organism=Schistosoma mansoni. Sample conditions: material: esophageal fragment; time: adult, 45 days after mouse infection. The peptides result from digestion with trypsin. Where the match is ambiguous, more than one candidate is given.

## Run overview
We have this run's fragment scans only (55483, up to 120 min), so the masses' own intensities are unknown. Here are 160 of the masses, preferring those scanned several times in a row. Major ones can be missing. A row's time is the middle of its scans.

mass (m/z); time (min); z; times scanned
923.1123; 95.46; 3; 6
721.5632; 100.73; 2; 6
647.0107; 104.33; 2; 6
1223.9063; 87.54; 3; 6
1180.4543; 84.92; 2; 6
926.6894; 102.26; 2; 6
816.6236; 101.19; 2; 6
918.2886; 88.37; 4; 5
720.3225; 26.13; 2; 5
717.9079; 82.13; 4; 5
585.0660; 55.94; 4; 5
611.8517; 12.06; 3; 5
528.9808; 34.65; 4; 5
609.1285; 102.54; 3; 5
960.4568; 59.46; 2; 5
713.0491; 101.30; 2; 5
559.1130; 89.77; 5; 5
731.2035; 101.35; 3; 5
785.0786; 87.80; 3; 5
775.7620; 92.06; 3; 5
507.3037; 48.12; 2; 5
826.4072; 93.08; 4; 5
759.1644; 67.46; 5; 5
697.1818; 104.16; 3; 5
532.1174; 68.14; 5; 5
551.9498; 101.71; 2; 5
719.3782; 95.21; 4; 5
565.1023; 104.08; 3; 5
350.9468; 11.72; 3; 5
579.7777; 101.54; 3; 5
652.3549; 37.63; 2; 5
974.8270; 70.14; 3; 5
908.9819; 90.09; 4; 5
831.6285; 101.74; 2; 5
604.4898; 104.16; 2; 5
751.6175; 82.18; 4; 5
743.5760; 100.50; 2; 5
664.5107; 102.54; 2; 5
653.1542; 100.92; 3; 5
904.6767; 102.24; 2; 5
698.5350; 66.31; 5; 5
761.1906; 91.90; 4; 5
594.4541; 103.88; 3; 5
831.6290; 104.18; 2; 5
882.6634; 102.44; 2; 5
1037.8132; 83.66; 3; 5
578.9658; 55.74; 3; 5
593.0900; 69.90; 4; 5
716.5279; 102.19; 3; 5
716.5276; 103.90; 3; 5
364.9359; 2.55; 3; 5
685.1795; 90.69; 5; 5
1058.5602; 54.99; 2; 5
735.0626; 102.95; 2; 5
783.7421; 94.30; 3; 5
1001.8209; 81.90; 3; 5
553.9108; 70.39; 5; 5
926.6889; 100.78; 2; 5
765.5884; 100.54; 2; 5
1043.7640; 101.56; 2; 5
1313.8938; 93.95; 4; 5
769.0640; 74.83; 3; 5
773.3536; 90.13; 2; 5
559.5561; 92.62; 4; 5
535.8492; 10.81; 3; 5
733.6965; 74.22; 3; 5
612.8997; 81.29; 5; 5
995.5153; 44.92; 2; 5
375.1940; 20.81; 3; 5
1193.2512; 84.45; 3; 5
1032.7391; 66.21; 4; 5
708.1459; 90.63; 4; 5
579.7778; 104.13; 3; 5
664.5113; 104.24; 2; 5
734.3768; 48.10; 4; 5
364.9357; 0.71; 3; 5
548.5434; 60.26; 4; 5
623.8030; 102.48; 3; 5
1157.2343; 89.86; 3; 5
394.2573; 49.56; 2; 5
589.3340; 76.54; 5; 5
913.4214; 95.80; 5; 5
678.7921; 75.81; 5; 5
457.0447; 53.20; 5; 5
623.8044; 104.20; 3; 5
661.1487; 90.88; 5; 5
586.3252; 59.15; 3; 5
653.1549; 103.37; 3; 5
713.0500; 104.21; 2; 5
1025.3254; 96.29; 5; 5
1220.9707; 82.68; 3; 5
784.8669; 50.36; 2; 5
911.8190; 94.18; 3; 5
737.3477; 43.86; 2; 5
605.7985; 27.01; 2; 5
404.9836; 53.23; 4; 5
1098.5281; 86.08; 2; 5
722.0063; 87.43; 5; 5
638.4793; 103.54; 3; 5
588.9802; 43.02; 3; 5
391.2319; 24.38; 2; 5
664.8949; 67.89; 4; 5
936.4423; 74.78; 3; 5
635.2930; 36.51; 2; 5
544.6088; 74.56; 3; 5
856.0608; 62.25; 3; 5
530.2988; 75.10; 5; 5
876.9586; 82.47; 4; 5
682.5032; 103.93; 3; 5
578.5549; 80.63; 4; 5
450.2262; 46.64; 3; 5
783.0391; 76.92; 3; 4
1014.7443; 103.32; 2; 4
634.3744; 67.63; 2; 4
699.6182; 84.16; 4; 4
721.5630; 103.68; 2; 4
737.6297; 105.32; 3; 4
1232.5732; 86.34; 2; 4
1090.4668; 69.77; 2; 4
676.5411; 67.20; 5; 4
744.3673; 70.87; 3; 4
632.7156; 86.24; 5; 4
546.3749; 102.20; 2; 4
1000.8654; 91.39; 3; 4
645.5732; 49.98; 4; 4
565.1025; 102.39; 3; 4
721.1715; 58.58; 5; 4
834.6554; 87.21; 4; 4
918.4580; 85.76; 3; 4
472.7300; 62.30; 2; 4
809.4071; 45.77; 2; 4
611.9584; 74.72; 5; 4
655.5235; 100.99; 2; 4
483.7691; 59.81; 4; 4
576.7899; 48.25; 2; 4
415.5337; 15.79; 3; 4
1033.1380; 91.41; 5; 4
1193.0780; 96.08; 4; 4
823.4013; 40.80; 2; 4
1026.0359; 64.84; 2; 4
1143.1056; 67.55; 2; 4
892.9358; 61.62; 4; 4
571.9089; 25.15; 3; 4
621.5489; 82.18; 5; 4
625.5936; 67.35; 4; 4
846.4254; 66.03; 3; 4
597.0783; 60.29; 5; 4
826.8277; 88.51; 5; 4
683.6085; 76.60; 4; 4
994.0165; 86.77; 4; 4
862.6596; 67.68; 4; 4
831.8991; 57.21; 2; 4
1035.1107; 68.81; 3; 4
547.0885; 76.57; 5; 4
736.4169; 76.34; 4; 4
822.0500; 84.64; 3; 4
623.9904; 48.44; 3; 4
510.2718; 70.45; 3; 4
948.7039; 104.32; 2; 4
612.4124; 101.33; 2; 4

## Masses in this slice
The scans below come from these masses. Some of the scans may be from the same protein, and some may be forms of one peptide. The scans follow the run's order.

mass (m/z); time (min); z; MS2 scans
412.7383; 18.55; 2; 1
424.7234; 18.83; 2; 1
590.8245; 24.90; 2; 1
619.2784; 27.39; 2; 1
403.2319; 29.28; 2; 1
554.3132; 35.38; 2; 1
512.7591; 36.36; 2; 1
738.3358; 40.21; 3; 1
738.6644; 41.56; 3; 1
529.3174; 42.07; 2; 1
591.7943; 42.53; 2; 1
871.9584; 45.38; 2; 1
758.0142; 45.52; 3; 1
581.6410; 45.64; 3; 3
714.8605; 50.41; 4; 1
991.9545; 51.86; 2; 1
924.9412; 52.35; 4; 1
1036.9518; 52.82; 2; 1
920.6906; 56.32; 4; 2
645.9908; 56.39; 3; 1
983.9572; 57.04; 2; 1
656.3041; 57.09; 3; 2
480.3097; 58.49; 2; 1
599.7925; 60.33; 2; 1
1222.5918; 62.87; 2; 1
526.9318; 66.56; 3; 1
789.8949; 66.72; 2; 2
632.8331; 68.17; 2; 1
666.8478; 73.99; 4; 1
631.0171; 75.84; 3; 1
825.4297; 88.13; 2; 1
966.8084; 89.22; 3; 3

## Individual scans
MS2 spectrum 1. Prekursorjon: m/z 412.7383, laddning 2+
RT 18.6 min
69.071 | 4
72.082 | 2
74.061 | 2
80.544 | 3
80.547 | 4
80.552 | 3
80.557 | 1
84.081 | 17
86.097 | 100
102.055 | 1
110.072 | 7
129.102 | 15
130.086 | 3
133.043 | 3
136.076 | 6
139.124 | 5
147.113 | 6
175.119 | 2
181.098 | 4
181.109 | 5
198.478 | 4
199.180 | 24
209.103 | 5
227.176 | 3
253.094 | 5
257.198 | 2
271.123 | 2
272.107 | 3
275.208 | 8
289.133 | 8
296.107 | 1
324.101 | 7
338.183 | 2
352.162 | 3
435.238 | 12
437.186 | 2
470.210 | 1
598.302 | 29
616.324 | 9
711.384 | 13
Candidate sequences:
#1 DHVLAAAK | 40%
Peaks accounted for: y(1) at 147.11, b(2) at 253.09, b(3) at 352.16, y(1)-H2O at 129.10, y(1)-NH3 at 130.09, immonium V at 72.08, immonium K-NH3 at 84.08, immonium L/I at 86.10, immonium H at 110.07

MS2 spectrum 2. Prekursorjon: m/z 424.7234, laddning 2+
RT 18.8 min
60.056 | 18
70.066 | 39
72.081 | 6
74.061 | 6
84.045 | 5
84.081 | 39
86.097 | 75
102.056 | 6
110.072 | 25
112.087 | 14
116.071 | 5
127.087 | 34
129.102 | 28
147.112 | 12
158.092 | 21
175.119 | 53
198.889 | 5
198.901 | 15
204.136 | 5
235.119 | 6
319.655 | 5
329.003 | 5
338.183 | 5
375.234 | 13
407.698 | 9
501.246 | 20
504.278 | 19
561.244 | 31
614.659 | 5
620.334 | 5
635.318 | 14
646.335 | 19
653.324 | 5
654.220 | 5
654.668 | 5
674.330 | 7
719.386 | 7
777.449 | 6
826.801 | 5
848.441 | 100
Candidate sequences:
#1 EMRGSLR | 95%
Peaks accounted for: y(1) at 175.12, y(3) at 375.23, b(5) at 561.24, b(6) at 674.33, y(1)-NH3 at 158.09, a(1) at 102.06, a(6) at 646.34, precursor at 848.44, immonium E-H2O at 84.05, immonium L/I at 86.10, immonium R-NH3 at 112.09

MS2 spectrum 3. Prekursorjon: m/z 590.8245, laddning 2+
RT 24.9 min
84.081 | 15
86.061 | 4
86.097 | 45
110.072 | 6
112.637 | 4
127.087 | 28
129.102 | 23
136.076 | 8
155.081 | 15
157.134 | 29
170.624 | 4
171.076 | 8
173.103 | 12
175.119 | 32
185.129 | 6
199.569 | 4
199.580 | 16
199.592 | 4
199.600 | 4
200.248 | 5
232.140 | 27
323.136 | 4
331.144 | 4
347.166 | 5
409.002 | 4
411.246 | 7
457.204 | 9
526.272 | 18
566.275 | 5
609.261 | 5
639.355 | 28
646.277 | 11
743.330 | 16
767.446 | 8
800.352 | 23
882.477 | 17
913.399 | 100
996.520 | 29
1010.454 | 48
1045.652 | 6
Candidate sequences:
#1 ALNDKLDVHR | 99%
Peaks accounted for: y(1) at 175.12, y(3) at 411.25, y(4) at 526.27, y(5) at 639.36, y(6) at 767.45, y(7) at 882.48, y(8) at 996.52, b(2) at 185.13, a(2) at 157.13, immonium K-NH3 at 84.08, immonium L/I at 86.10, immonium H at 110.07

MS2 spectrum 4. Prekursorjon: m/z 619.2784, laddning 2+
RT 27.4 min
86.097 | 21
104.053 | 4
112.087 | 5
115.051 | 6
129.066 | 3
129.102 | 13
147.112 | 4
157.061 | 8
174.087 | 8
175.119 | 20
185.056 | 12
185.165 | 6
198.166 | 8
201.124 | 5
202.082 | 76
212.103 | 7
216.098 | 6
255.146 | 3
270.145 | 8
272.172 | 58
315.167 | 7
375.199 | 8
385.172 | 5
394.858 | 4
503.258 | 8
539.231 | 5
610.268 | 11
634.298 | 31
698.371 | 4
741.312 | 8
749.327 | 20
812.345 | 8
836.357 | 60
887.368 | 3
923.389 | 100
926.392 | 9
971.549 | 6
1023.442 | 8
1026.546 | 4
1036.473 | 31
Candidate sequences:
#1 SNLSSDMQAER | 99%
Peaks accounted for: y(1) at 175.12, y(3) at 375.20, y(4) at 503.26, y(5) at 634.30, y(6) at 749.33, y(7) at 836.36, y(8) at 923.39, y(9) at 1036.47, b(2) at 202.08, b(3) at 315.17, b(2)-NH3 at 185.06, b(4)-NH3 at 385.17, a(2) at 174.09, precursor-H2O++ at 610.27, LS internal at 201.12, immonium L/I at 86.10, immonium M at 104.05, immonium R-NH3 at 112.09

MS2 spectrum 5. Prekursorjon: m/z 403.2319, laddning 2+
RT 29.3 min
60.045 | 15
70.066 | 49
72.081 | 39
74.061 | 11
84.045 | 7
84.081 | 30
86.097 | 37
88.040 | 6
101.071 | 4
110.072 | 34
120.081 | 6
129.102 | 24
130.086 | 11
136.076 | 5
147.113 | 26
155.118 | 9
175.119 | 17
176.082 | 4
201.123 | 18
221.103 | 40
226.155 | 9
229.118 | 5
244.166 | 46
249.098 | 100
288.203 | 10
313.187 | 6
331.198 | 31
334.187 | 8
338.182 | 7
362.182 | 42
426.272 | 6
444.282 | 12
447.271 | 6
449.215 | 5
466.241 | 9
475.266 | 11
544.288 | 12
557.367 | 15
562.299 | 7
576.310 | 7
Candidate sequences:
#1 [-17.0265]-QHILSPK | 99%
Peaks accounted for: y(1) at 147.11, y(2) at 244.17, y(3) at 331.20, y(4) at 444.28, y(5) at 557.37, b(2) at 249.10, b(3) at 362.18, b(4) at 475.27, b(5) at 562.30, y(1)-H2O at 129.10, y(1)-NH3 at 130.09, y(2)-H2O at 226.16, y(3)-H2O at 313.19, y(4)-H2O at 426.27, b(5)-H2O at 544.29, a(1) at 84.05, a(2) at 221.10, a(3) at 334.19, a(4) at 447.27, LS internal at 201.12, immonium S at 60.05, immonium P at 70.07, immonium K-NH3 at 84.08, immonium L/I at 86.10, immonium Q at 101.07, immonium H at 110.07

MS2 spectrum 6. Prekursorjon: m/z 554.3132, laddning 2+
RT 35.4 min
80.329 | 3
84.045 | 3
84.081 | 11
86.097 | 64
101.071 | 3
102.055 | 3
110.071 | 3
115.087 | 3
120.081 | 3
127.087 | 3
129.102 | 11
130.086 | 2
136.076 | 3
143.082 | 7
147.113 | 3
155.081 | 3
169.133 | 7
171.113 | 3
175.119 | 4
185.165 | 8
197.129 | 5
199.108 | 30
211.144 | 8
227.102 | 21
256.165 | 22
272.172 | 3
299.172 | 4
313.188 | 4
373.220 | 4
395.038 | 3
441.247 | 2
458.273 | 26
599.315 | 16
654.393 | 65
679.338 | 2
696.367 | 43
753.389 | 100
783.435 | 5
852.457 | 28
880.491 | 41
Candidate sequences:
#1 AALVGPPETPR | 99%
Peaks accounted for: y(1) at 175.12, y(2) at 272.17, y(3) at 373.22, y(5) at 599.32, y(6) at 696.37, y(7) at 753.39, y(8) at 852.46, b(2) at 143.08, b(3) at 256.17, y(6)-NH3 at 679.34, a(2) at 115.09, GP-CO internal at 127.09, GP internal at 155.08, TP-CO internal at 171.11, TP internal at 199.11, PE internal at 227.10, immonium E-H2O at 84.05, immonium L/I at 86.10, immonium E at 102.06

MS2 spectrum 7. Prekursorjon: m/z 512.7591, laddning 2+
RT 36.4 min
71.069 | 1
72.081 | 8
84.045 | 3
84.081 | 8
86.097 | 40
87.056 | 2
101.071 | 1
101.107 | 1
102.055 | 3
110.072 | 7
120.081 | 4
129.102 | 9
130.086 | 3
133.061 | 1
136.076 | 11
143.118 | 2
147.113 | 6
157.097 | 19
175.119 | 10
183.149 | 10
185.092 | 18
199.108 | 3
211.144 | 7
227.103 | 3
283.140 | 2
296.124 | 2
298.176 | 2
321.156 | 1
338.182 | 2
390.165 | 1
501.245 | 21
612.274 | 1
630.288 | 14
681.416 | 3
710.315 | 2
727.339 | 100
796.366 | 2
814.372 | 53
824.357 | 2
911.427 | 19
Candidate sequences:
#1 LPSPEYYR | 99%
Peaks accounted for: y(1) at 175.12, y(2) at 338.18, y(3) at 501.25, y(4) at 630.29, y(5) at 727.34, y(6) at 814.37, y(7) at 911.43, b(2) at 211.14, b(3) at 298.18, y(2)-NH3 at 321.16, y(4)-H2O at 612.27, y(5)-NH3 at 710.32, y(6)-H2O at 796.37, a(2) at 183.15, PS-CO internal at 157.10, PS internal at 185.09, PE-CO internal at 199.11, PE internal at 227.10, PEY internal at 390.17, immonium E-H2O at 84.05, immonium L/I at 86.10, immonium E at 102.06, immonium Y at 136.08

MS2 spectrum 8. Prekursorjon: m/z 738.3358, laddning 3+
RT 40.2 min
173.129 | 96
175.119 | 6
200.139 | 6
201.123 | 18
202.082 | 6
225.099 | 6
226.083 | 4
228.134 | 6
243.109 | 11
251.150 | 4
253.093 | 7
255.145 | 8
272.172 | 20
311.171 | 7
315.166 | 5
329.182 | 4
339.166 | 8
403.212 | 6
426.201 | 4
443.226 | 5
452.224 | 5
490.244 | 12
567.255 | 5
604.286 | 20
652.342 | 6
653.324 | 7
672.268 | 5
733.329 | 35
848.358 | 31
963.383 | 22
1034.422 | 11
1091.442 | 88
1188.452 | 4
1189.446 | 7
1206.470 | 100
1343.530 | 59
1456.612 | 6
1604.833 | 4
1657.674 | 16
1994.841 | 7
Candidate sequences:
#1 SLQNLSNLHDGADDENSMPR | 99%
Peaks accounted for: y(1) at 175.12, y(2) at 272.17, y(3) at 403.21, y(4) at 490.24, y(5) at 604.29, y(6) at 733.33, y(7) at 848.36, y(8) at 963.38, y(9) at 1034.42, y(10) at 1091.44, y(11) at 1206.47, y(12) at 1343.53, y(12)++ at 672.27, y(13) at 1456.61, y(15) at 1657.67, b(2) at 201.12, b(3) at 329.18, b(4) at 443.23, y(2)-NH3 at 255.15, y(11)-H2O at 1188.45, y(11)-NH3 at 1189.45, b(3)-H2O at 311.17, b(4)-NH3 at 426.20, a(2) at 173.13, NL-CO internal at 200.14, SN internal at 202.08, HD-CO internal at 225.10, NL internal at 228.13, QN internal at 243.11, LH internal at 251.15, HD internal at 253.09, NLS internal at 315.17, SNLH internal at 452.22

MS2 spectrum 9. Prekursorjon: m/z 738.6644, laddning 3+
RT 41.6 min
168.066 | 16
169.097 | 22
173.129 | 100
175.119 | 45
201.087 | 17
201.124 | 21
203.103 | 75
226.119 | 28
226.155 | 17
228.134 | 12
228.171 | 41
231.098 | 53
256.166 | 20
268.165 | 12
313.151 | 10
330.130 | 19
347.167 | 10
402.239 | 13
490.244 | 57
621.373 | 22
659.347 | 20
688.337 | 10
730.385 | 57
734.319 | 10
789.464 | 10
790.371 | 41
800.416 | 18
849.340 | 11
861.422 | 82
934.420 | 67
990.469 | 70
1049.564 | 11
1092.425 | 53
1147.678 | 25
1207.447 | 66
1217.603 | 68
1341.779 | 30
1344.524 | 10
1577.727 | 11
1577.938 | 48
Against scan 8, the neutral mass is about 0.99 Da heavier. The peaks in common include that scan's b(2), y(1) and y(4). Moved by the same mass: scan 8's y(6) to 734.32, y(7) to 849.34, y(10) to 1092.43, y(11) to 1207.45, y(12) to 1344.52.
Candidate sequences:
#1 SLQNLSNLHDGADDEN[+0.9840]SMPR | 90%
Peaks accounted for: y(1) at 175.12, y(4) at 490.24, y(6) at 734.32, y(7) at 849.34, y(10) at 1092.43, y(11) at 1207.45, y(12) at 1344.52, b(2) at 201.12, a(2) at 173.13

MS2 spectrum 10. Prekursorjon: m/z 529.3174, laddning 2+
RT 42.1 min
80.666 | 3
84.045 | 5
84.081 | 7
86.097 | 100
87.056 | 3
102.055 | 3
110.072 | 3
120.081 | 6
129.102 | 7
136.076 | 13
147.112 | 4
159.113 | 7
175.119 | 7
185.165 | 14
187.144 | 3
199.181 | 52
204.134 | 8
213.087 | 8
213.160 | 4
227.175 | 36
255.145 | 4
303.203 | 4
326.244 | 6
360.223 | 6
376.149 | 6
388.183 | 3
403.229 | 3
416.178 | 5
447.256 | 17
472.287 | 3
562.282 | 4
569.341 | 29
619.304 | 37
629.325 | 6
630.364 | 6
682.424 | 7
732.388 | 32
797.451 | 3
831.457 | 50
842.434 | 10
Candidate sequences:
#1 IIVIGDSGVGK | 99%
Peaks accounted for: y(1) at 147.11, y(2) at 204.13, y(3) at 303.20, y(4) at 360.22, y(5) at 447.26, y(6) at 562.28, y(7) at 619.30, y(8) at 732.39, y(9) at 831.46, b(2) at 227.18, b(3) at 326.24, y(1)-H2O at 129.10, a(2) at 199.18, IV-CO internal at 185.17, IV internal at 213.16, immonium K-NH3 at 84.08, immonium L/I at 86.10

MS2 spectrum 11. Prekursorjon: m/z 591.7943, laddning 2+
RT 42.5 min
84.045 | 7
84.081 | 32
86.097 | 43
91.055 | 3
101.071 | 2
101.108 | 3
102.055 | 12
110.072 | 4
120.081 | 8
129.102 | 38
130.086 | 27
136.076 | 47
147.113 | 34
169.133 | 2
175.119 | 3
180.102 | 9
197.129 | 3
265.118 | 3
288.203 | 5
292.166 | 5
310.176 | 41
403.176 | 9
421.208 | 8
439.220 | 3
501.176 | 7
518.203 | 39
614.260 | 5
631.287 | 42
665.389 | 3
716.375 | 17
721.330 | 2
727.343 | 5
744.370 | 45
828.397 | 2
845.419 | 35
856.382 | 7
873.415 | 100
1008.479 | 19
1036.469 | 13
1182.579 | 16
Candidate sequences:
#1 RMDDLLEYK | 99%
Peaks accounted for: y(1) at 147.11, y(2) at 310.18, y(3) at 439.22, y(5) at 665.39, b(3) at 403.18, b(4) at 518.20, b(5) at 631.29, b(6) at 744.37, b(7) at 873.42, b(8) at 1036.47, y(1)-H2O at 129.10, y(1)-NH3 at 130.09, y(2)-H2O at 292.17, y(3)-H2O at 421.21, y(8)-H2O at 1008.48, b(4)-NH3 at 501.18, b(5)-NH3 at 614.26, b(6)-NH3 at 727.34, b(7)-NH3 at 856.38, a(6) at 716.38, a(7) at 845.42, precursor at 1182.58, immonium E-H2O at 84.05, immonium K-NH3 at 84.08, immonium L/I at 86.10, immonium K at 101.11, immonium E at 102.06, immonium Y at 136.08

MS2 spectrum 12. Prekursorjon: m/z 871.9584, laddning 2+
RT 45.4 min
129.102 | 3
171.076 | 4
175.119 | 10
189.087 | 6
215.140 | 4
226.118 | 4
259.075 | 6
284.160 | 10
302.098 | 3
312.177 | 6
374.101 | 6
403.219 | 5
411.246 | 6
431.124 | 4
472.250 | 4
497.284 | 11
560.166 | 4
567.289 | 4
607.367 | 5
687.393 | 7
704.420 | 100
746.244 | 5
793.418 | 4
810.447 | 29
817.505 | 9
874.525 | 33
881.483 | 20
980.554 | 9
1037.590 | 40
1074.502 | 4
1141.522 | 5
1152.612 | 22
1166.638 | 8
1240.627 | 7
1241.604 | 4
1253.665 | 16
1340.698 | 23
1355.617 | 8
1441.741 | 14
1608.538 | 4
Candidate sequences:
#1 STITSTDYGLPPVVHR | 99%
Peaks accounted for: y(1) at 175.12, y(2) at 312.18, y(3) at 411.25, y(5) at 607.37, y(6) at 704.42, y(7) at 817.51, y(8) at 874.53, y(9) at 1037.59, y(10) at 1152.61, y(11) at 1253.67, y(12) at 1340.70, y(13) at 1441.74, b(2) at 189.09, b(4) at 403.22, y(6)-NH3 at 687.39, b(2)-H2O at 171.08, b(3)-H2O at 284.16, TI internal at 215.14
Likely also present: EM[+15.9949]DGEWVAPQINNPK [z=2] - y(4) at 472.25, y(7) at 810.45, y(8) at 881.48, y(9) at 980.55, y(10) at 1166.64

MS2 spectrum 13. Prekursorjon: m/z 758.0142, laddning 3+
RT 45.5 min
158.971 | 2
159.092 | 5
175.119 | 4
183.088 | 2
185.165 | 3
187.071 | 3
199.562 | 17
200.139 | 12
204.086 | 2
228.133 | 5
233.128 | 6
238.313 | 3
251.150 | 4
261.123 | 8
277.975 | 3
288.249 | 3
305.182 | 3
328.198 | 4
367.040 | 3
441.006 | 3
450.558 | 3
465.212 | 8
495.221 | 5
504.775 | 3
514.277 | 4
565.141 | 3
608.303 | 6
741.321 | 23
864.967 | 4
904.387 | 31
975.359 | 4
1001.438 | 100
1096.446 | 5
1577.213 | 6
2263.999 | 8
Candidate sequences:
#1 AKQWC[+57.0215]QANGNLPYFEC[+57.0215]SAK | 90%
Peaks accounted for: y(3) at 305.18, y(4) at 465.21, y(6) at 741.32, y(7) at 904.39, y(8) at 1001.44, b(2) at 200.14, b(3) at 328.20, b(4) at 514.28, NL internal at 228.13, PY-CO internal at 233.13, PY internal at 261.12, immonium W at 159.09

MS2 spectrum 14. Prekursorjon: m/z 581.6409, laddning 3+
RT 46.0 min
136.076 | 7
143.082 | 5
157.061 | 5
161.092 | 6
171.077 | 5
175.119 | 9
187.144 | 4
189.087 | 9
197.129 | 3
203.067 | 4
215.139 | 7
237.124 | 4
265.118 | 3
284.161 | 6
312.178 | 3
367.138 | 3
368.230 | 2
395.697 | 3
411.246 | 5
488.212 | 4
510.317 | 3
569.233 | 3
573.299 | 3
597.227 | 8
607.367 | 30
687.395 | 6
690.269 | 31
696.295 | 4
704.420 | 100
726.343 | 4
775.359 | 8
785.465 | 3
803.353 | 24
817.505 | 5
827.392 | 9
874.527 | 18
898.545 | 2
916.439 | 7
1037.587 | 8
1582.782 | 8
Same neutral mass as scan 12, at another charge. The peaks in common include scan 12's y(1), y(2), y(3), y(5), y(6), y(7), y(8) and y(9).
Candidate sequences:
#1 STITSTDYGLPPVVHR | 99%
Peaks accounted for: y(1) at 175.12, y(2) at 312.18, y(3) at 411.25, y(4) at 510.32, y(5) at 607.37, y(6) at 704.42, y(7) at 817.51, y(8) at 874.53, y(9) at 1037.59, b(2) at 189.09, y(6)-NH3 at 687.40, b(2)-H2O at 171.08, b(3)-H2O at 284.16, a(2) at 161.09, TI-CO internal at 187.14, PV internal at 197.13, TI internal at 215.14, immonium Y at 136.08

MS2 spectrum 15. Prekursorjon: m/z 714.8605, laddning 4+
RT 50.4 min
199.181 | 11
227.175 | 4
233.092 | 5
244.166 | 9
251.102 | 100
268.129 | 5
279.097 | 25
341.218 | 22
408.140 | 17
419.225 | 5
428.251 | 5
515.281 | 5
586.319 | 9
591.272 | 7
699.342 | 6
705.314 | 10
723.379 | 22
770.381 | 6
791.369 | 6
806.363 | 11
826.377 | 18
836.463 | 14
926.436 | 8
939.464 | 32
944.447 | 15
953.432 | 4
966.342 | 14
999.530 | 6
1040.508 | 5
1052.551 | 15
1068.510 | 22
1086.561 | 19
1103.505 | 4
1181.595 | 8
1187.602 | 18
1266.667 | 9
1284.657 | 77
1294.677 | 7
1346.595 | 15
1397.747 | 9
Candidate sequences:
#1 DYEINRPTNNEILPTSYLHASSPPK | 99%
Peaks accounted for: y(2) at 244.17, y(3) at 341.22, y(4) at 428.25, y(5) at 515.28, y(6) at 586.32, y(7) at 723.38, y(8) at 836.46, y(9) at 999.53, y(10) at 1086.56, y(11) at 1187.60, y(12) at 1284.66, y(13) at 1397.75, b(2) at 279.10, b(3) at 408.14, b(6) at 791.37, b(9) at 1103.51, b(11) at 1346.60, a(2) at 251.10, PTSYLH internal at 699.34
Likely also present: IIPGFM[+15.9949]C[+57.0215]QGGDFTNGDGTGGK [z=3] - b(2) at 227.18, y(5) at 419.23, y(7) at 591.27, y(8) at 705.31, y(9) at 806.36, y(10) at 953.43

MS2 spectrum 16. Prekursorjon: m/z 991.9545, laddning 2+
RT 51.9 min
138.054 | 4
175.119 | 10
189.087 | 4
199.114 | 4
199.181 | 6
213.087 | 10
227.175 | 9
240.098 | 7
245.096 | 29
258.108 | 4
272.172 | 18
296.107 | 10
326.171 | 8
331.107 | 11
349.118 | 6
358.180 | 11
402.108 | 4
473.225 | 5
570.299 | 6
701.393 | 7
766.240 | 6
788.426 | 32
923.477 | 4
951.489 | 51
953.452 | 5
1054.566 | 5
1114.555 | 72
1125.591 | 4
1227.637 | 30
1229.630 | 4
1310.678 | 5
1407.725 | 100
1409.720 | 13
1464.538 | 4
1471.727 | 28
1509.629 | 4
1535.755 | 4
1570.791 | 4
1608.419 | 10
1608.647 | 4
Candidate sequences:
#1 TSC[+57.0215]YPM[+15.9949]IYYSSTQLPR | 99%
Peaks accounted for: y(1) at 175.12, y(2) at 272.17, y(6) at 701.39, y(7) at 788.43, y(8) at 951.49, y(9) at 1114.56, y(10) at 1227.64, y(12) at 1471.73, b(2) at 189.09, b(3) at 349.12, y(11)-CH4SO at 1310.68, y(12)-CH4SO at 1407.73, y(13)-CH4SO at 1570.79, b(3)-H2O at 331.11, PM[+15.9949] internal at 245.10, PM[+15.9949]I internal at 358.18

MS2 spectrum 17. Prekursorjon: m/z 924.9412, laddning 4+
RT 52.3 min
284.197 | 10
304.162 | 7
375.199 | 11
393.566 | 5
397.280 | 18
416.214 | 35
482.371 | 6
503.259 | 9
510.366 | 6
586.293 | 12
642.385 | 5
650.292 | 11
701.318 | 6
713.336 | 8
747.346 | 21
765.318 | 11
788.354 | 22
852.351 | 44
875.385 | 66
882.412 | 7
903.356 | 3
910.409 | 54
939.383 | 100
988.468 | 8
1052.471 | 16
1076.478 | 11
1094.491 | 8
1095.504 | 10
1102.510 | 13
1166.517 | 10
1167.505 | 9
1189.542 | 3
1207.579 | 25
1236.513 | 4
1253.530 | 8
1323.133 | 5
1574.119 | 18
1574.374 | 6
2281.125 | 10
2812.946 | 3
Candidate sequences:
#1 RYTYYYPSIVTTRPLSSSGSYSNLSSDM[+15.9949]QAER with an M+1 precursor | 85%
Peaks accounted for: y(2) at 304.16, y(3) at 375.20, y(4) at 503.26, y(5) at 650.29, y(6) at 765.32, y(7) at 852.35, y(8) at 939.38, y(9) at 1052.47, y(10) at 1166.52, y(11) at 1253.53, b(5) at 747.35, b(6) at 910.41, b(8) at 1094.49, b(9) at 1207.58, y(5)-CH4SO at 586.29, y(6)-CH4SO at 701.32, y(7)-CH4SO at 788.35, y(8)-CH4SO at 875.39, y(9)-CH4SO at 988.47, y(10)-CH4SO at 1102.51, y(11)-CH4SO at 1189.54, y(11)-NH3 at 1236.51, b(8)-H2O at 1076.48, a(6) at 882.41, b(8) isotope at 1095.50

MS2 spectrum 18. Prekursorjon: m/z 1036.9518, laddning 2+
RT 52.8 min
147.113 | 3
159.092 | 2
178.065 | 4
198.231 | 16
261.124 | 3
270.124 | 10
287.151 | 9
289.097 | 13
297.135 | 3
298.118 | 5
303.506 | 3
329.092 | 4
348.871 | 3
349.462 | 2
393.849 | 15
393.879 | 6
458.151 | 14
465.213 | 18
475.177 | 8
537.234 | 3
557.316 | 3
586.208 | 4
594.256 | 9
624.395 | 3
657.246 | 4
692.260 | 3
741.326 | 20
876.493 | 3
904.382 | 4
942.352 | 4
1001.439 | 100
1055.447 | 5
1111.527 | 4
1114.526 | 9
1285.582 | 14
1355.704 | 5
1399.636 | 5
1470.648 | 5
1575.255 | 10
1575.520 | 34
Compared with scan 13, this peptide measures about 199.13 Da lighter. Recurring here: that scan's y(4), y(6), y(7) and y(8).
Candidate sequences:
#1 QWC[+57.0215]QANGNLPYFEC[+57.0215]SAK | 99%
Peaks accounted for: y(1) at 147.11, y(4) at 465.21, y(5) at 594.26, y(6) at 741.33, y(7) at 904.38, y(8) at 1001.44, y(9) at 1114.53, y(11) at 1285.58, y(12) at 1399.64, y(13) at 1470.65, b(3) at 475.18, b(2)-H2O at 297.14, b(2)-NH3 at 298.12, b(3)-NH3 at 458.15, b(4)-NH3 at 586.21, b(5)-NH3 at 657.25, b(8)-NH3 at 942.35, b(9)-NH3 at 1055.45, a(2) at 287.15, PY internal at 261.12, C[+57.0215]Q internal at 289.10, PYFE internal at 537.23, immonium W at 159.09

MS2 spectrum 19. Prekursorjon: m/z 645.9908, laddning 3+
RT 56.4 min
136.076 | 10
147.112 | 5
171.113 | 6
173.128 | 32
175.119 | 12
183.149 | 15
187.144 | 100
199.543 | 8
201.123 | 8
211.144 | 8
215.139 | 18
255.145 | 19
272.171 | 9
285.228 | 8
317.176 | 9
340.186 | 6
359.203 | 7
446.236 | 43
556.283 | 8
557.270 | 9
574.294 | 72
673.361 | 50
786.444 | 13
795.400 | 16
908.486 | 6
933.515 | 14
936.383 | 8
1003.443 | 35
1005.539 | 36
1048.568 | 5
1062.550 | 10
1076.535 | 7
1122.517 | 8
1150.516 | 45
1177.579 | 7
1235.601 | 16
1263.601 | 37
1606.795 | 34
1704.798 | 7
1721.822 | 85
Candidate sequences:
#1 TLDSWRDEFLVQSSPR | 99%
Peaks accounted for: y(1) at 175.12, y(2) at 272.17, y(3) at 359.20, y(4) at 446.24, y(5) at 574.29, y(6) at 673.36, y(7) at 786.44, y(8) at 933.52, y(9) at 1062.55, y(10) at 1177.58, y(13) at 1606.80, y(14) at 1721.82, b(2) at 215.14, b(8) at 1003.44, b(9) at 1150.52, b(10) at 1263.60, y(2)-NH3 at 255.15, y(5)-H2O at 556.28, y(5)-NH3 at 557.27, y(14)-NH3 at 1704.80, a(2) at 187.14, a(9) at 1122.52, a(10) at 1235.60

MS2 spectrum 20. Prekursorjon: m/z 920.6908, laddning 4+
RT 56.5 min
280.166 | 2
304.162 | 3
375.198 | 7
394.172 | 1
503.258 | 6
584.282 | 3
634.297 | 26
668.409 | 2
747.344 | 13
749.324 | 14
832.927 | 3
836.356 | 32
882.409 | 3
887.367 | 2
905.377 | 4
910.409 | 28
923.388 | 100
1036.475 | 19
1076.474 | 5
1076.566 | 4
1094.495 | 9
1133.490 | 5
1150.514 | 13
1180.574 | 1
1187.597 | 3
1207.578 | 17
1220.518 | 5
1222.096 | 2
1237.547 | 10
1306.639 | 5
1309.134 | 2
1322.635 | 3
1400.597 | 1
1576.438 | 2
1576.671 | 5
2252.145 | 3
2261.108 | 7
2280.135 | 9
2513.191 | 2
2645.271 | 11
Relative to scan 4, the neutral mass is about 2442.19 Da heavier. Recurring here: that scan's y(3), y(4), y(5), y(6), y(7), y(8) and y(9).
Candidate sequences:
#1 RYTYYYPSIVTTRPLSSSGSYSNLSSDMQAER | 99%
Peaks accounted for: y(2) at 304.16, y(3) at 375.20, y(4) at 503.26, y(5) at 634.30, y(6) at 749.32, y(7) at 836.36, y(8) at 923.39, y(9) at 1036.48, y(10) at 1150.51, y(11) at 1237.55, b(4) at 584.28, b(5) at 747.34, b(6) at 910.41, b(8) at 1094.50, b(9) at 1207.58, b(10) at 1306.64, b(13)++ at 832.93, b(20) at 2280.14, b(21)++ at 1222.10, b(23)++ at 1322.64, y(8)-H2O at 905.38, y(10)-NH3 at 1133.49, y(11)-NH3 at 1220.52, b(8)-H2O at 1076.47, b(22)-NH3 at 2513.19, a(6) at 882.41, a(20) at 2252.15

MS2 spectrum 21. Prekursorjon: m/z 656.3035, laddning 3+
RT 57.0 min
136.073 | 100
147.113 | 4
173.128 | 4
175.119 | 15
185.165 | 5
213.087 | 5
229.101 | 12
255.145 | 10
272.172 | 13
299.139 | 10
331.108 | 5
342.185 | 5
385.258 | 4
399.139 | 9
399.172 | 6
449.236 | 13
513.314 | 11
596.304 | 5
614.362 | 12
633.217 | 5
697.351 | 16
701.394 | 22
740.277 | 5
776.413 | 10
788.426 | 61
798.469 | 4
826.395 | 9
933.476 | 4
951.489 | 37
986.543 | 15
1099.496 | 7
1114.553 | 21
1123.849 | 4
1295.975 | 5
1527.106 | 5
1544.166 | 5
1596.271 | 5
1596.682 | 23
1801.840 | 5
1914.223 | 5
Against scan 16, this peptide measures about 16.01 Da lighter. The peaks in common include that scan's y(1), y(2), y(6), y(7), y(8) and y(9).
Candidate sequences:
#1 TSC[+57.0215]YPMIYYSSTQLPR | 99%
Peaks accounted for: y(1) at 175.12, y(2) at 272.17, y(3) at 385.26, y(4) at 513.31, y(5) at 614.36, y(6) at 701.39, y(7) at 788.43, y(8) at 951.49, y(9) at 1114.55, b(6) at 740.28, y(2)-NH3 at 255.15, y(8)-H2O at 933.48, b(3)-H2O at 331.11, PM internal at 229.10, PMI internal at 342.19

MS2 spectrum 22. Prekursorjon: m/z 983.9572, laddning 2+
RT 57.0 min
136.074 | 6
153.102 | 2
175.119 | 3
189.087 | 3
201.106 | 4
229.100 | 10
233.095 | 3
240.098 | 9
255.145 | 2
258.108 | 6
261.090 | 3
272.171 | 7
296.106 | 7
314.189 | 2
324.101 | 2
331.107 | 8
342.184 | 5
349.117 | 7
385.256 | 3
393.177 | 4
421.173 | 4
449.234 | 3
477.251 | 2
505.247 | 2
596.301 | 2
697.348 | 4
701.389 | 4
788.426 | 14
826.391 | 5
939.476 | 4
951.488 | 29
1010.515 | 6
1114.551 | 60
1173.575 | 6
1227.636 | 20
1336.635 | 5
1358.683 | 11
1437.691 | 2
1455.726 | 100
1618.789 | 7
Same neutral mass as scan 21, in a different charge state and at about the same time. The peaks in common include scan 21's y(1), y(2), y(3), y(6), y(7), y(8) and y(9).
Candidate sequences:
#1 TSC[+57.0215]YPMIYYSSTQLPR | 99%
Peaks accounted for: y(1) at 175.12, y(2) at 272.17, y(3) at 385.26, y(6) at 701.39, y(7) at 788.43, y(8) at 951.49, y(9) at 1114.55, y(10) at 1227.64, y(11) at 1358.68, y(12) at 1455.73, y(13) at 1618.79, b(2) at 189.09, b(3) at 349.12, y(2)-NH3 at 255.15, b(3)-H2O at 331.11, PM-CO internal at 201.11, PM internal at 229.10, C[+57.0215]Y-CO internal at 296.11, C[+57.0215]Y internal at 324.10, PMI internal at 342.18, YPMI internal at 505.25, immonium Y at 136.07

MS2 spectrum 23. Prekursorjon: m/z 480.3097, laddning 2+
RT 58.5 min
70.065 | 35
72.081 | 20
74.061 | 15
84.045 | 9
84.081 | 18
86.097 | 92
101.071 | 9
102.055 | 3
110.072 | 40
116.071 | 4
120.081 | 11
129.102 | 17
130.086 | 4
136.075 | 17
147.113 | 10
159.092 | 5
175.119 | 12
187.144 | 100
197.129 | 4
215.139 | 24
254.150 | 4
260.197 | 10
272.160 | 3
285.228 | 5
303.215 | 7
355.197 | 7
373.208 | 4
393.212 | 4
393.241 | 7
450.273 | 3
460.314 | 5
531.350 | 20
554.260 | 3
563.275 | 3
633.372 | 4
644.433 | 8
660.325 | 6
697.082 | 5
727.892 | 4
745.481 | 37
Candidate sequences:
#1 TLTIASILK | 99%
Peaks accounted for: y(1) at 147.11, y(2) at 260.20, y(4) at 460.31, y(5) at 531.35, y(6) at 644.43, y(7) at 745.48, b(2) at 215.14, y(1)-H2O at 129.10, y(1)-NH3 at 130.09, b(2)-H2O at 197.13, a(1) at 74.06, a(2) at 187.14, IAS-H2O internal at 254.15, IAS internal at 272.16, TIAS internal at 373.21, immonium K-NH3 at 84.08, immonium L/I at 86.10

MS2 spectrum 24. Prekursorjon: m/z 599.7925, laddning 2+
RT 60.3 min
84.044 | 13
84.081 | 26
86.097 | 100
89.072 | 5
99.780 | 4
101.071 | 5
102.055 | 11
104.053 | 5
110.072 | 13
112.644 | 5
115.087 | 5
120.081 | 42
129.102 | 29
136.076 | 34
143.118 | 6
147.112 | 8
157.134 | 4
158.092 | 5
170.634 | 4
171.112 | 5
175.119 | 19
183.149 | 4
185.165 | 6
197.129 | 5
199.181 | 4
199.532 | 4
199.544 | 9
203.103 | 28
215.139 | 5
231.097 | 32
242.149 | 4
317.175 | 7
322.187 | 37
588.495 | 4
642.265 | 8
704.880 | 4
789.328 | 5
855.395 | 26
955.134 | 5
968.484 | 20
Candidate sequences:
#1 TELSSMLDFR | 90%
Peaks accounted for: y(1) at 175.12, y(2) at 322.19, y(7) at 855.40, y(8) at 968.48, b(2) at 231.10, y(1)-NH3 at 158.09, a(2) at 203.10, immonium E-H2O at 84.04, immonium L/I at 86.10, immonium E at 102.06, immonium M at 104.05, immonium F at 120.08

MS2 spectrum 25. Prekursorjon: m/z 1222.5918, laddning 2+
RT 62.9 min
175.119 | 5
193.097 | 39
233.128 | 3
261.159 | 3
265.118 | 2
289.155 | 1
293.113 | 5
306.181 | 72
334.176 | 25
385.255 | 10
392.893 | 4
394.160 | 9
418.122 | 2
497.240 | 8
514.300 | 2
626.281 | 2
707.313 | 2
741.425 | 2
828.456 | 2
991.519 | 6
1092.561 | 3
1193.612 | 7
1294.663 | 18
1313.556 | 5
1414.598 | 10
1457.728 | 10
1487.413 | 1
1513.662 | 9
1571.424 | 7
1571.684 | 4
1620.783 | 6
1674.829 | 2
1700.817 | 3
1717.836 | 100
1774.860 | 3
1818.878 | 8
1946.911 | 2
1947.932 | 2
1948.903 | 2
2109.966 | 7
Candidate sequences:
#1 [+57.0215]-YIYETPYYTTTYSNIEPIR | 70%
Peaks accounted for: y(1) at 175.12, y(3) at 385.26, y(4) at 514.30, y(6) at 741.43, y(7) at 828.46, y(8) at 991.52, y(9) at 1092.56, y(10) at 1193.61, y(11) at 1294.66, y(12) at 1457.73, y(13) at 1620.78, y(14) at 1717.84, y(15) at 1818.88, y(16) at 1947.93, b(2) at 334.18, b(3) at 497.24, b(4) at 626.28, y(14)-NH3 at 1700.82, a(1) at 193.10, a(2) at 306.18, YT internal at 265.12, YE internal at 293.11, YET internal at 394.16

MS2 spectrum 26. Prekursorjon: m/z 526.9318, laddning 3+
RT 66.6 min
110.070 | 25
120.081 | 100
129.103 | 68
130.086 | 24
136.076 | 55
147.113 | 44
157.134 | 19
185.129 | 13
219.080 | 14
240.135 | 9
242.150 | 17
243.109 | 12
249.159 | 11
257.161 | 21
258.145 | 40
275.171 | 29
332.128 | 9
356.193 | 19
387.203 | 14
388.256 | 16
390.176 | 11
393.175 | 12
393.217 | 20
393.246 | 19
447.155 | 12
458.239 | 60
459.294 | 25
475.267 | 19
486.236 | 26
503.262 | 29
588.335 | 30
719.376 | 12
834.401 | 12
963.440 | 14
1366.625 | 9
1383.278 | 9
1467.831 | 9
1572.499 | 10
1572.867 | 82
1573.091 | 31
Candidate sequences:
#1 LAGNFLEDMEAIQK | 99%
Peaks accounted for: y(1) at 147.11, y(2) at 275.17, y(3) at 388.26, y(4) at 459.29, y(5) at 588.34, y(6) at 719.38, y(7) at 834.40, y(8) at 963.44, b(2) at 185.13, b(3) at 242.15, b(4) at 356.19, b(5) at 503.26, y(1)-H2O at 129.10, y(1)-NH3 at 130.09, y(2)-H2O at 257.16, y(2)-NH3 at 258.15, b(5)-NH3 at 486.24, a(2) at 157.13, a(5) at 475.27, AGN internal at 243.11, MEA internal at 332.13, AGNF internal at 390.18, DMEA internal at 447.16, immonium F at 120.08

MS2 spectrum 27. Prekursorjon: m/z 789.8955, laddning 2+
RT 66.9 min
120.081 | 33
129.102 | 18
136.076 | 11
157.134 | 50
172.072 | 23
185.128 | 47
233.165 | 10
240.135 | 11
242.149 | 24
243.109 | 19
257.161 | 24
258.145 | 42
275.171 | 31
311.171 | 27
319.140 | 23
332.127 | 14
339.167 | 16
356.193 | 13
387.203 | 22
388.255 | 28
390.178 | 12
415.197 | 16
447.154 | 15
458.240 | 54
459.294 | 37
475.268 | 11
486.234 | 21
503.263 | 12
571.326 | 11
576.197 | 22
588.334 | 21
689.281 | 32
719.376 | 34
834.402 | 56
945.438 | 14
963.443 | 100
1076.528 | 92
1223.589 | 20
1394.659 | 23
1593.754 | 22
The same neutral mass as scan 26, at another charge and at about the same time. Recurring here: that scan's b(5), y(2), y(3), y(4), y(5), y(6), y(7) and y(8).
Candidate sequences:
#1 LAGNFLEDMEAIQK | 99%
Peaks accounted for: y(2) at 275.17, y(3) at 388.26, y(4) at 459.29, y(5) at 588.33, y(6) at 719.38, y(7) at 834.40, y(8) at 963.44, y(9) at 1076.53, y(10) at 1223.59, y(12) at 1394.66, b(2) at 185.13, b(3) at 242.15, b(4) at 356.19, b(5) at 503.26, y(1)-H2O at 129.10, y(2)-H2O at 257.16, y(2)-NH3 at 258.15, y(8)-H2O at 945.44, b(4)-NH3 at 339.17, b(5)-NH3 at 486.23, a(2) at 157.13, a(5) at 475.27, GN internal at 172.07, AGN internal at 243.11, GNF internal at 319.14, MEA internal at 332.13, AGNF internal at 390.18, DMEA internal at 447.15, immonium F at 120.08

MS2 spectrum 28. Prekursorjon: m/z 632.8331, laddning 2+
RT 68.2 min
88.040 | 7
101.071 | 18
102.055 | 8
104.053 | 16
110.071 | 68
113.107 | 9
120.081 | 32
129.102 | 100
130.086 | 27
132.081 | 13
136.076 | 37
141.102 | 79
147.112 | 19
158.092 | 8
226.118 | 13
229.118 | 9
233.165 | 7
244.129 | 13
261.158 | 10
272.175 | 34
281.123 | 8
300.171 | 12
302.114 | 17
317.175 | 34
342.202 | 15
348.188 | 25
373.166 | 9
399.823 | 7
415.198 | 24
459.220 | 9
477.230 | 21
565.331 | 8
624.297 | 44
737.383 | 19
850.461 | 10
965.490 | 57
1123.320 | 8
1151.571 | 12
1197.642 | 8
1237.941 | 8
Candidate sequences:
#1 IWDLLFESNK | 99%
Peaks accounted for: y(1) at 147.11, y(2) at 261.16, y(3) at 348.19, y(4) at 477.23, y(5) at 624.30, y(6) at 737.38, y(7) at 850.46, y(8) at 965.49, y(9) at 1151.57, b(2) at 300.17, b(3) at 415.20, y(1)-H2O at 129.10, y(1)-NH3 at 130.09, y(2)-NH3 at 244.13, y(4)-H2O at 459.22, a(2) at 272.18, DL internal at 229.12, WD internal at 302.11, DLL internal at 342.20, immonium D at 88.04, immonium E at 102.06, immonium F at 120.08

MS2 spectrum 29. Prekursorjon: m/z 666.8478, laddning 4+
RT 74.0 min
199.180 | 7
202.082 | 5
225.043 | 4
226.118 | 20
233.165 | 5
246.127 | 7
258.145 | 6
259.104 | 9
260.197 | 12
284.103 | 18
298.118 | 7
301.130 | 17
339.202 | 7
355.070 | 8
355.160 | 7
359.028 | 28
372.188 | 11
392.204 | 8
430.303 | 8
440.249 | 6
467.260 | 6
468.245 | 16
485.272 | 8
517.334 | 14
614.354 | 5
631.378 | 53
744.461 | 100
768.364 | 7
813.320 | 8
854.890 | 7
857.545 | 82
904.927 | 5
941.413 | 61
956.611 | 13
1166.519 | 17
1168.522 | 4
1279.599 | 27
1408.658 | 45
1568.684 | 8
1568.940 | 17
Candidate sequences:
#1 KFYHSYDPQLEWNVLLNSGILK | 90%
Peaks accounted for: y(2) at 260.20, y(4) at 430.30, y(5) at 517.33, y(6) at 631.38, y(7) at 744.46, y(8) at 857.55, y(9) at 956.61, b(7) at 941.41, b(9) at 1166.52, b(10) at 1279.60, b(11) at 1408.66, b(13)++ at 854.89, y(6)-NH3 at 614.35, NS internal at 202.08, PQ internal at 226.12, SGI internal at 258.15, NSG internal at 259.10, YH internal at 301.13, PQL internal at 339.20, LNSG internal at 372.19, PQLE internal at 468.25, PQLEWN internal at 768.36

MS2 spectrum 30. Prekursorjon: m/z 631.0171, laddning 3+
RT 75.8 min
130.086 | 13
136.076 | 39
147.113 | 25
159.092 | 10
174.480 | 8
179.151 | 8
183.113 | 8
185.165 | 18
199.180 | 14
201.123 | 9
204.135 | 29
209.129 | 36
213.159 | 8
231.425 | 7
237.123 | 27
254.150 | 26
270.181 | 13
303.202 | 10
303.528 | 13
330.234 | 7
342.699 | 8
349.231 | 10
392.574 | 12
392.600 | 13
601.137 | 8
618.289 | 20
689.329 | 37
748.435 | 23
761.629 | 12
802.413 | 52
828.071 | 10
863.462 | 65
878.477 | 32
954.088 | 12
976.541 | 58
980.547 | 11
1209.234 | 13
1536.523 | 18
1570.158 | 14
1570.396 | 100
Candidate sequences:
#1 IKDMSNIIIDFQNLVK | 90%
Peaks accounted for: y(1) at 147.11, y(6) at 748.44, y(7) at 863.46, y(8) at 976.54, b(6) at 689.33, b(7) at 802.41, y(1)-NH3 at 130.09

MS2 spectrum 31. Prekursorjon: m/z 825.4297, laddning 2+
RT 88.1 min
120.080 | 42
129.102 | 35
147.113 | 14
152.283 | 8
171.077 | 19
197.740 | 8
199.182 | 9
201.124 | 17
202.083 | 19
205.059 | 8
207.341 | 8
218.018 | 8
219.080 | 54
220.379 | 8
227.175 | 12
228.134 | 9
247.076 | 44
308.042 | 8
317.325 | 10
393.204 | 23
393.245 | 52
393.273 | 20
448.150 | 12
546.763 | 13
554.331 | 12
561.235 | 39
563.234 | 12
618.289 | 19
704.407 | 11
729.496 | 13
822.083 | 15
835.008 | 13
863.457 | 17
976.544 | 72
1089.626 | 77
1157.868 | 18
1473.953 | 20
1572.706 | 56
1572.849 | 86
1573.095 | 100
Against scan 30, the neutral mass is about 241.18 Da lighter. Shared peaks include scan 30's y(1), y(7) and y(8). Moved by the same mass: that scan's b(6) to 448.15 (b(4) here), b(7) to 561.24 (b(5) here).
Candidate sequences:
#1 DMSNIIIDFQNLVK | 90%
Peaks accounted for: y(1) at 147.11, y(7) at 863.46, y(8) at 976.54, y(9) at 1089.63, b(2) at 247.08, b(4) at 448.15, b(5) at 561.24, y(1)-H2O at 129.10, a(2) at 219.08, immonium F at 120.08

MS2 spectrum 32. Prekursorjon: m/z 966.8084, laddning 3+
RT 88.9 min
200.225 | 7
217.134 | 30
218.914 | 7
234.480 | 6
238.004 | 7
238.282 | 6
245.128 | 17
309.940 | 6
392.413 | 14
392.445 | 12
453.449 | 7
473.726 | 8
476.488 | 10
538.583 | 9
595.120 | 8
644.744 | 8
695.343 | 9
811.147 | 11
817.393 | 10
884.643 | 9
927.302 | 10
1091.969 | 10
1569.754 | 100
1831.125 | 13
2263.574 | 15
Candidate sequences: no confident match

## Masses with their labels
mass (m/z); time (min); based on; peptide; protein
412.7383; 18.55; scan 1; DHVLAAAK (only a guess); Eukaryotic translation initiation factor 3 subunit C (G4LYI7), if the peptide is right
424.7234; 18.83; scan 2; EMRGSLR; Uncharacterized protein (A0A3Q0KRF9)
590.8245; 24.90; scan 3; ALNDKLDVHR; Uncharacterized protein (A0A3Q0KRF9)
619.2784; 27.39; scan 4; SNLSSDMQAER; Uncharacterized protein (A0A3Q0KRF9)
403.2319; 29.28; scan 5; [-17.0265]-QHILSPK; Uncharacterized protein (A0A3Q0KRF9)
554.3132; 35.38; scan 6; AALVGPPETPR; Eukaryotic translation initiation factor 3 subunit C (G4LYI7)
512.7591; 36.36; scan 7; LPSPEYYR; Uncharacterized protein (A0A3Q0KRF9)
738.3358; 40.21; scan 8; SLQNLSNLHDGADDENSMPR; Uncharacterized protein (A0A3Q0KRF9)
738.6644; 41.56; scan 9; SLQNLSNLHDGADDEN[+0.9840]SMPR; Uncharacterized protein (A0A3Q0KRF9)
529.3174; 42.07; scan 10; IIVIGDSGVGK; Putative rab9 and (G4V6R4)
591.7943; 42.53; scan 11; RMDDLLEYK; Uncharacterized protein (A0A3Q0KRF9)
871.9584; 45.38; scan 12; STITSTDYGLPPVVHR; Uncharacterized protein (A0A3Q0KRF9)
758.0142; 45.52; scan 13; AKQWC[+57.0215]QANGNLPYFEC[+57.0215]SAK; Putative rab9 and (G4V6R4)
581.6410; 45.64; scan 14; STITSTDYGLPPVVHR; Uncharacterized protein (A0A3Q0KRF9)
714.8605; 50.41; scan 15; DYEINRPTNNEILPTSYLHASSPPK; Uncharacterized protein (A0A3Q0KRF9)
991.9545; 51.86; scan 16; TSC[+57.0215]YPM[+15.9949]IYYSSTQLPR; Uncharacterized protein (A0A3Q0KRF9)
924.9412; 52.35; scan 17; RYTYYYPSIVTTRPLSSSGSYSNLSSDM[+15.9949]QAER with an M+1 precursor; Uncharacterized protein (A0A3Q0KRF9)
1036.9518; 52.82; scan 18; QWC[+57.0215]QANGNLPYFEC[+57.0215]SAK; Putative rab9 and (G4V6R4)
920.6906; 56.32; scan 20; RYTYYYPSIVTTRPLSSSGSYSNLSSDMQAER; Uncharacterized protein (A0A3Q0KRF9)
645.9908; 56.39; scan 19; TLDSWRDEFLVQSSPR; Putative rab9 and (G4V6R4)
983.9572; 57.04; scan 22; TSC[+57.0215]YPMIYYSSTQLPR; Uncharacterized protein (A0A3Q0KRF9)
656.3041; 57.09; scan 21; TSC[+57.0215]YPMIYYSSTQLPR; Uncharacterized protein (A0A3Q0KRF9)
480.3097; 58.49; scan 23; TLTIASILK; Myb domain-containing protein (A0A5K4F4A9)
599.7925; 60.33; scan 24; TELSSMLDFR; Myb domain-containing protein (A0A5K4F4A9)
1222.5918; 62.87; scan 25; [+57.0215]-YIYETPYYTTTYSNIEPIR (uncertain); Uncharacterized protein (A0A3Q0KRF9), if the peptide is right
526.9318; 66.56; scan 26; LAGNFLEDMEAIQK; Uncharacterized protein (A0A3Q0KRF9)
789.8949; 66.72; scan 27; LAGNFLEDMEAIQK; Uncharacterized protein (A0A3Q0KRF9)
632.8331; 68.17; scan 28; IWDLLFESNK; Eukaryotic translation initiation factor 3 subunit C (G4LYI7)
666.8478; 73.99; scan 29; KFYHSYDPQLEWNVLLNSGILK; COX6C domain-containing protein (G4LX46)
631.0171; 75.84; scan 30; IKDMSNIIIDFQNLVK; Eukaryotic translation initiation factor 3 subunit C (G4LYI7)
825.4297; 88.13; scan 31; DMSNIIIDFQNLVK; Eukaryotic translation initiation factor 3 subunit C (G4LYI7)
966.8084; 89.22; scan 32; not assigned; -

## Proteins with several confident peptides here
- Scans 2, 3, 4, 5, 7, 8, 9, 11, 12, 14, 15, 16, 17, 20, 21, 22, 26 and 27: 12 peptides of Uncharacterized protein (A0A3Q0KRF9). These scans cover residues 11-24, 68-83, 161-192, 201-220, 250-265, 300-331 and 337-370 of its 408 residues. Scan 25 may belong here too.
- Scans 6, 28, 30 and 31: 4 peptides of Eukaryotic translation initiation factor 3 subunit C (G4LYI7). These scans cover residues 63-78, 687-697 and 728-737 of its 869 residues. Scan 1 may belong here too.
- Scans 10, 13, 18 and 19: 4 peptides of Putative rab9 and (G4V6R4). These scans cover residues 11-21, 98-113 and 139-157 of its 205 residues.
- Scans 23 and 24: 2 peptides of Myb domain-containing protein (A0A5K4F4A9). These scans cover residues 603-611 and 690-699 of its 713 residues.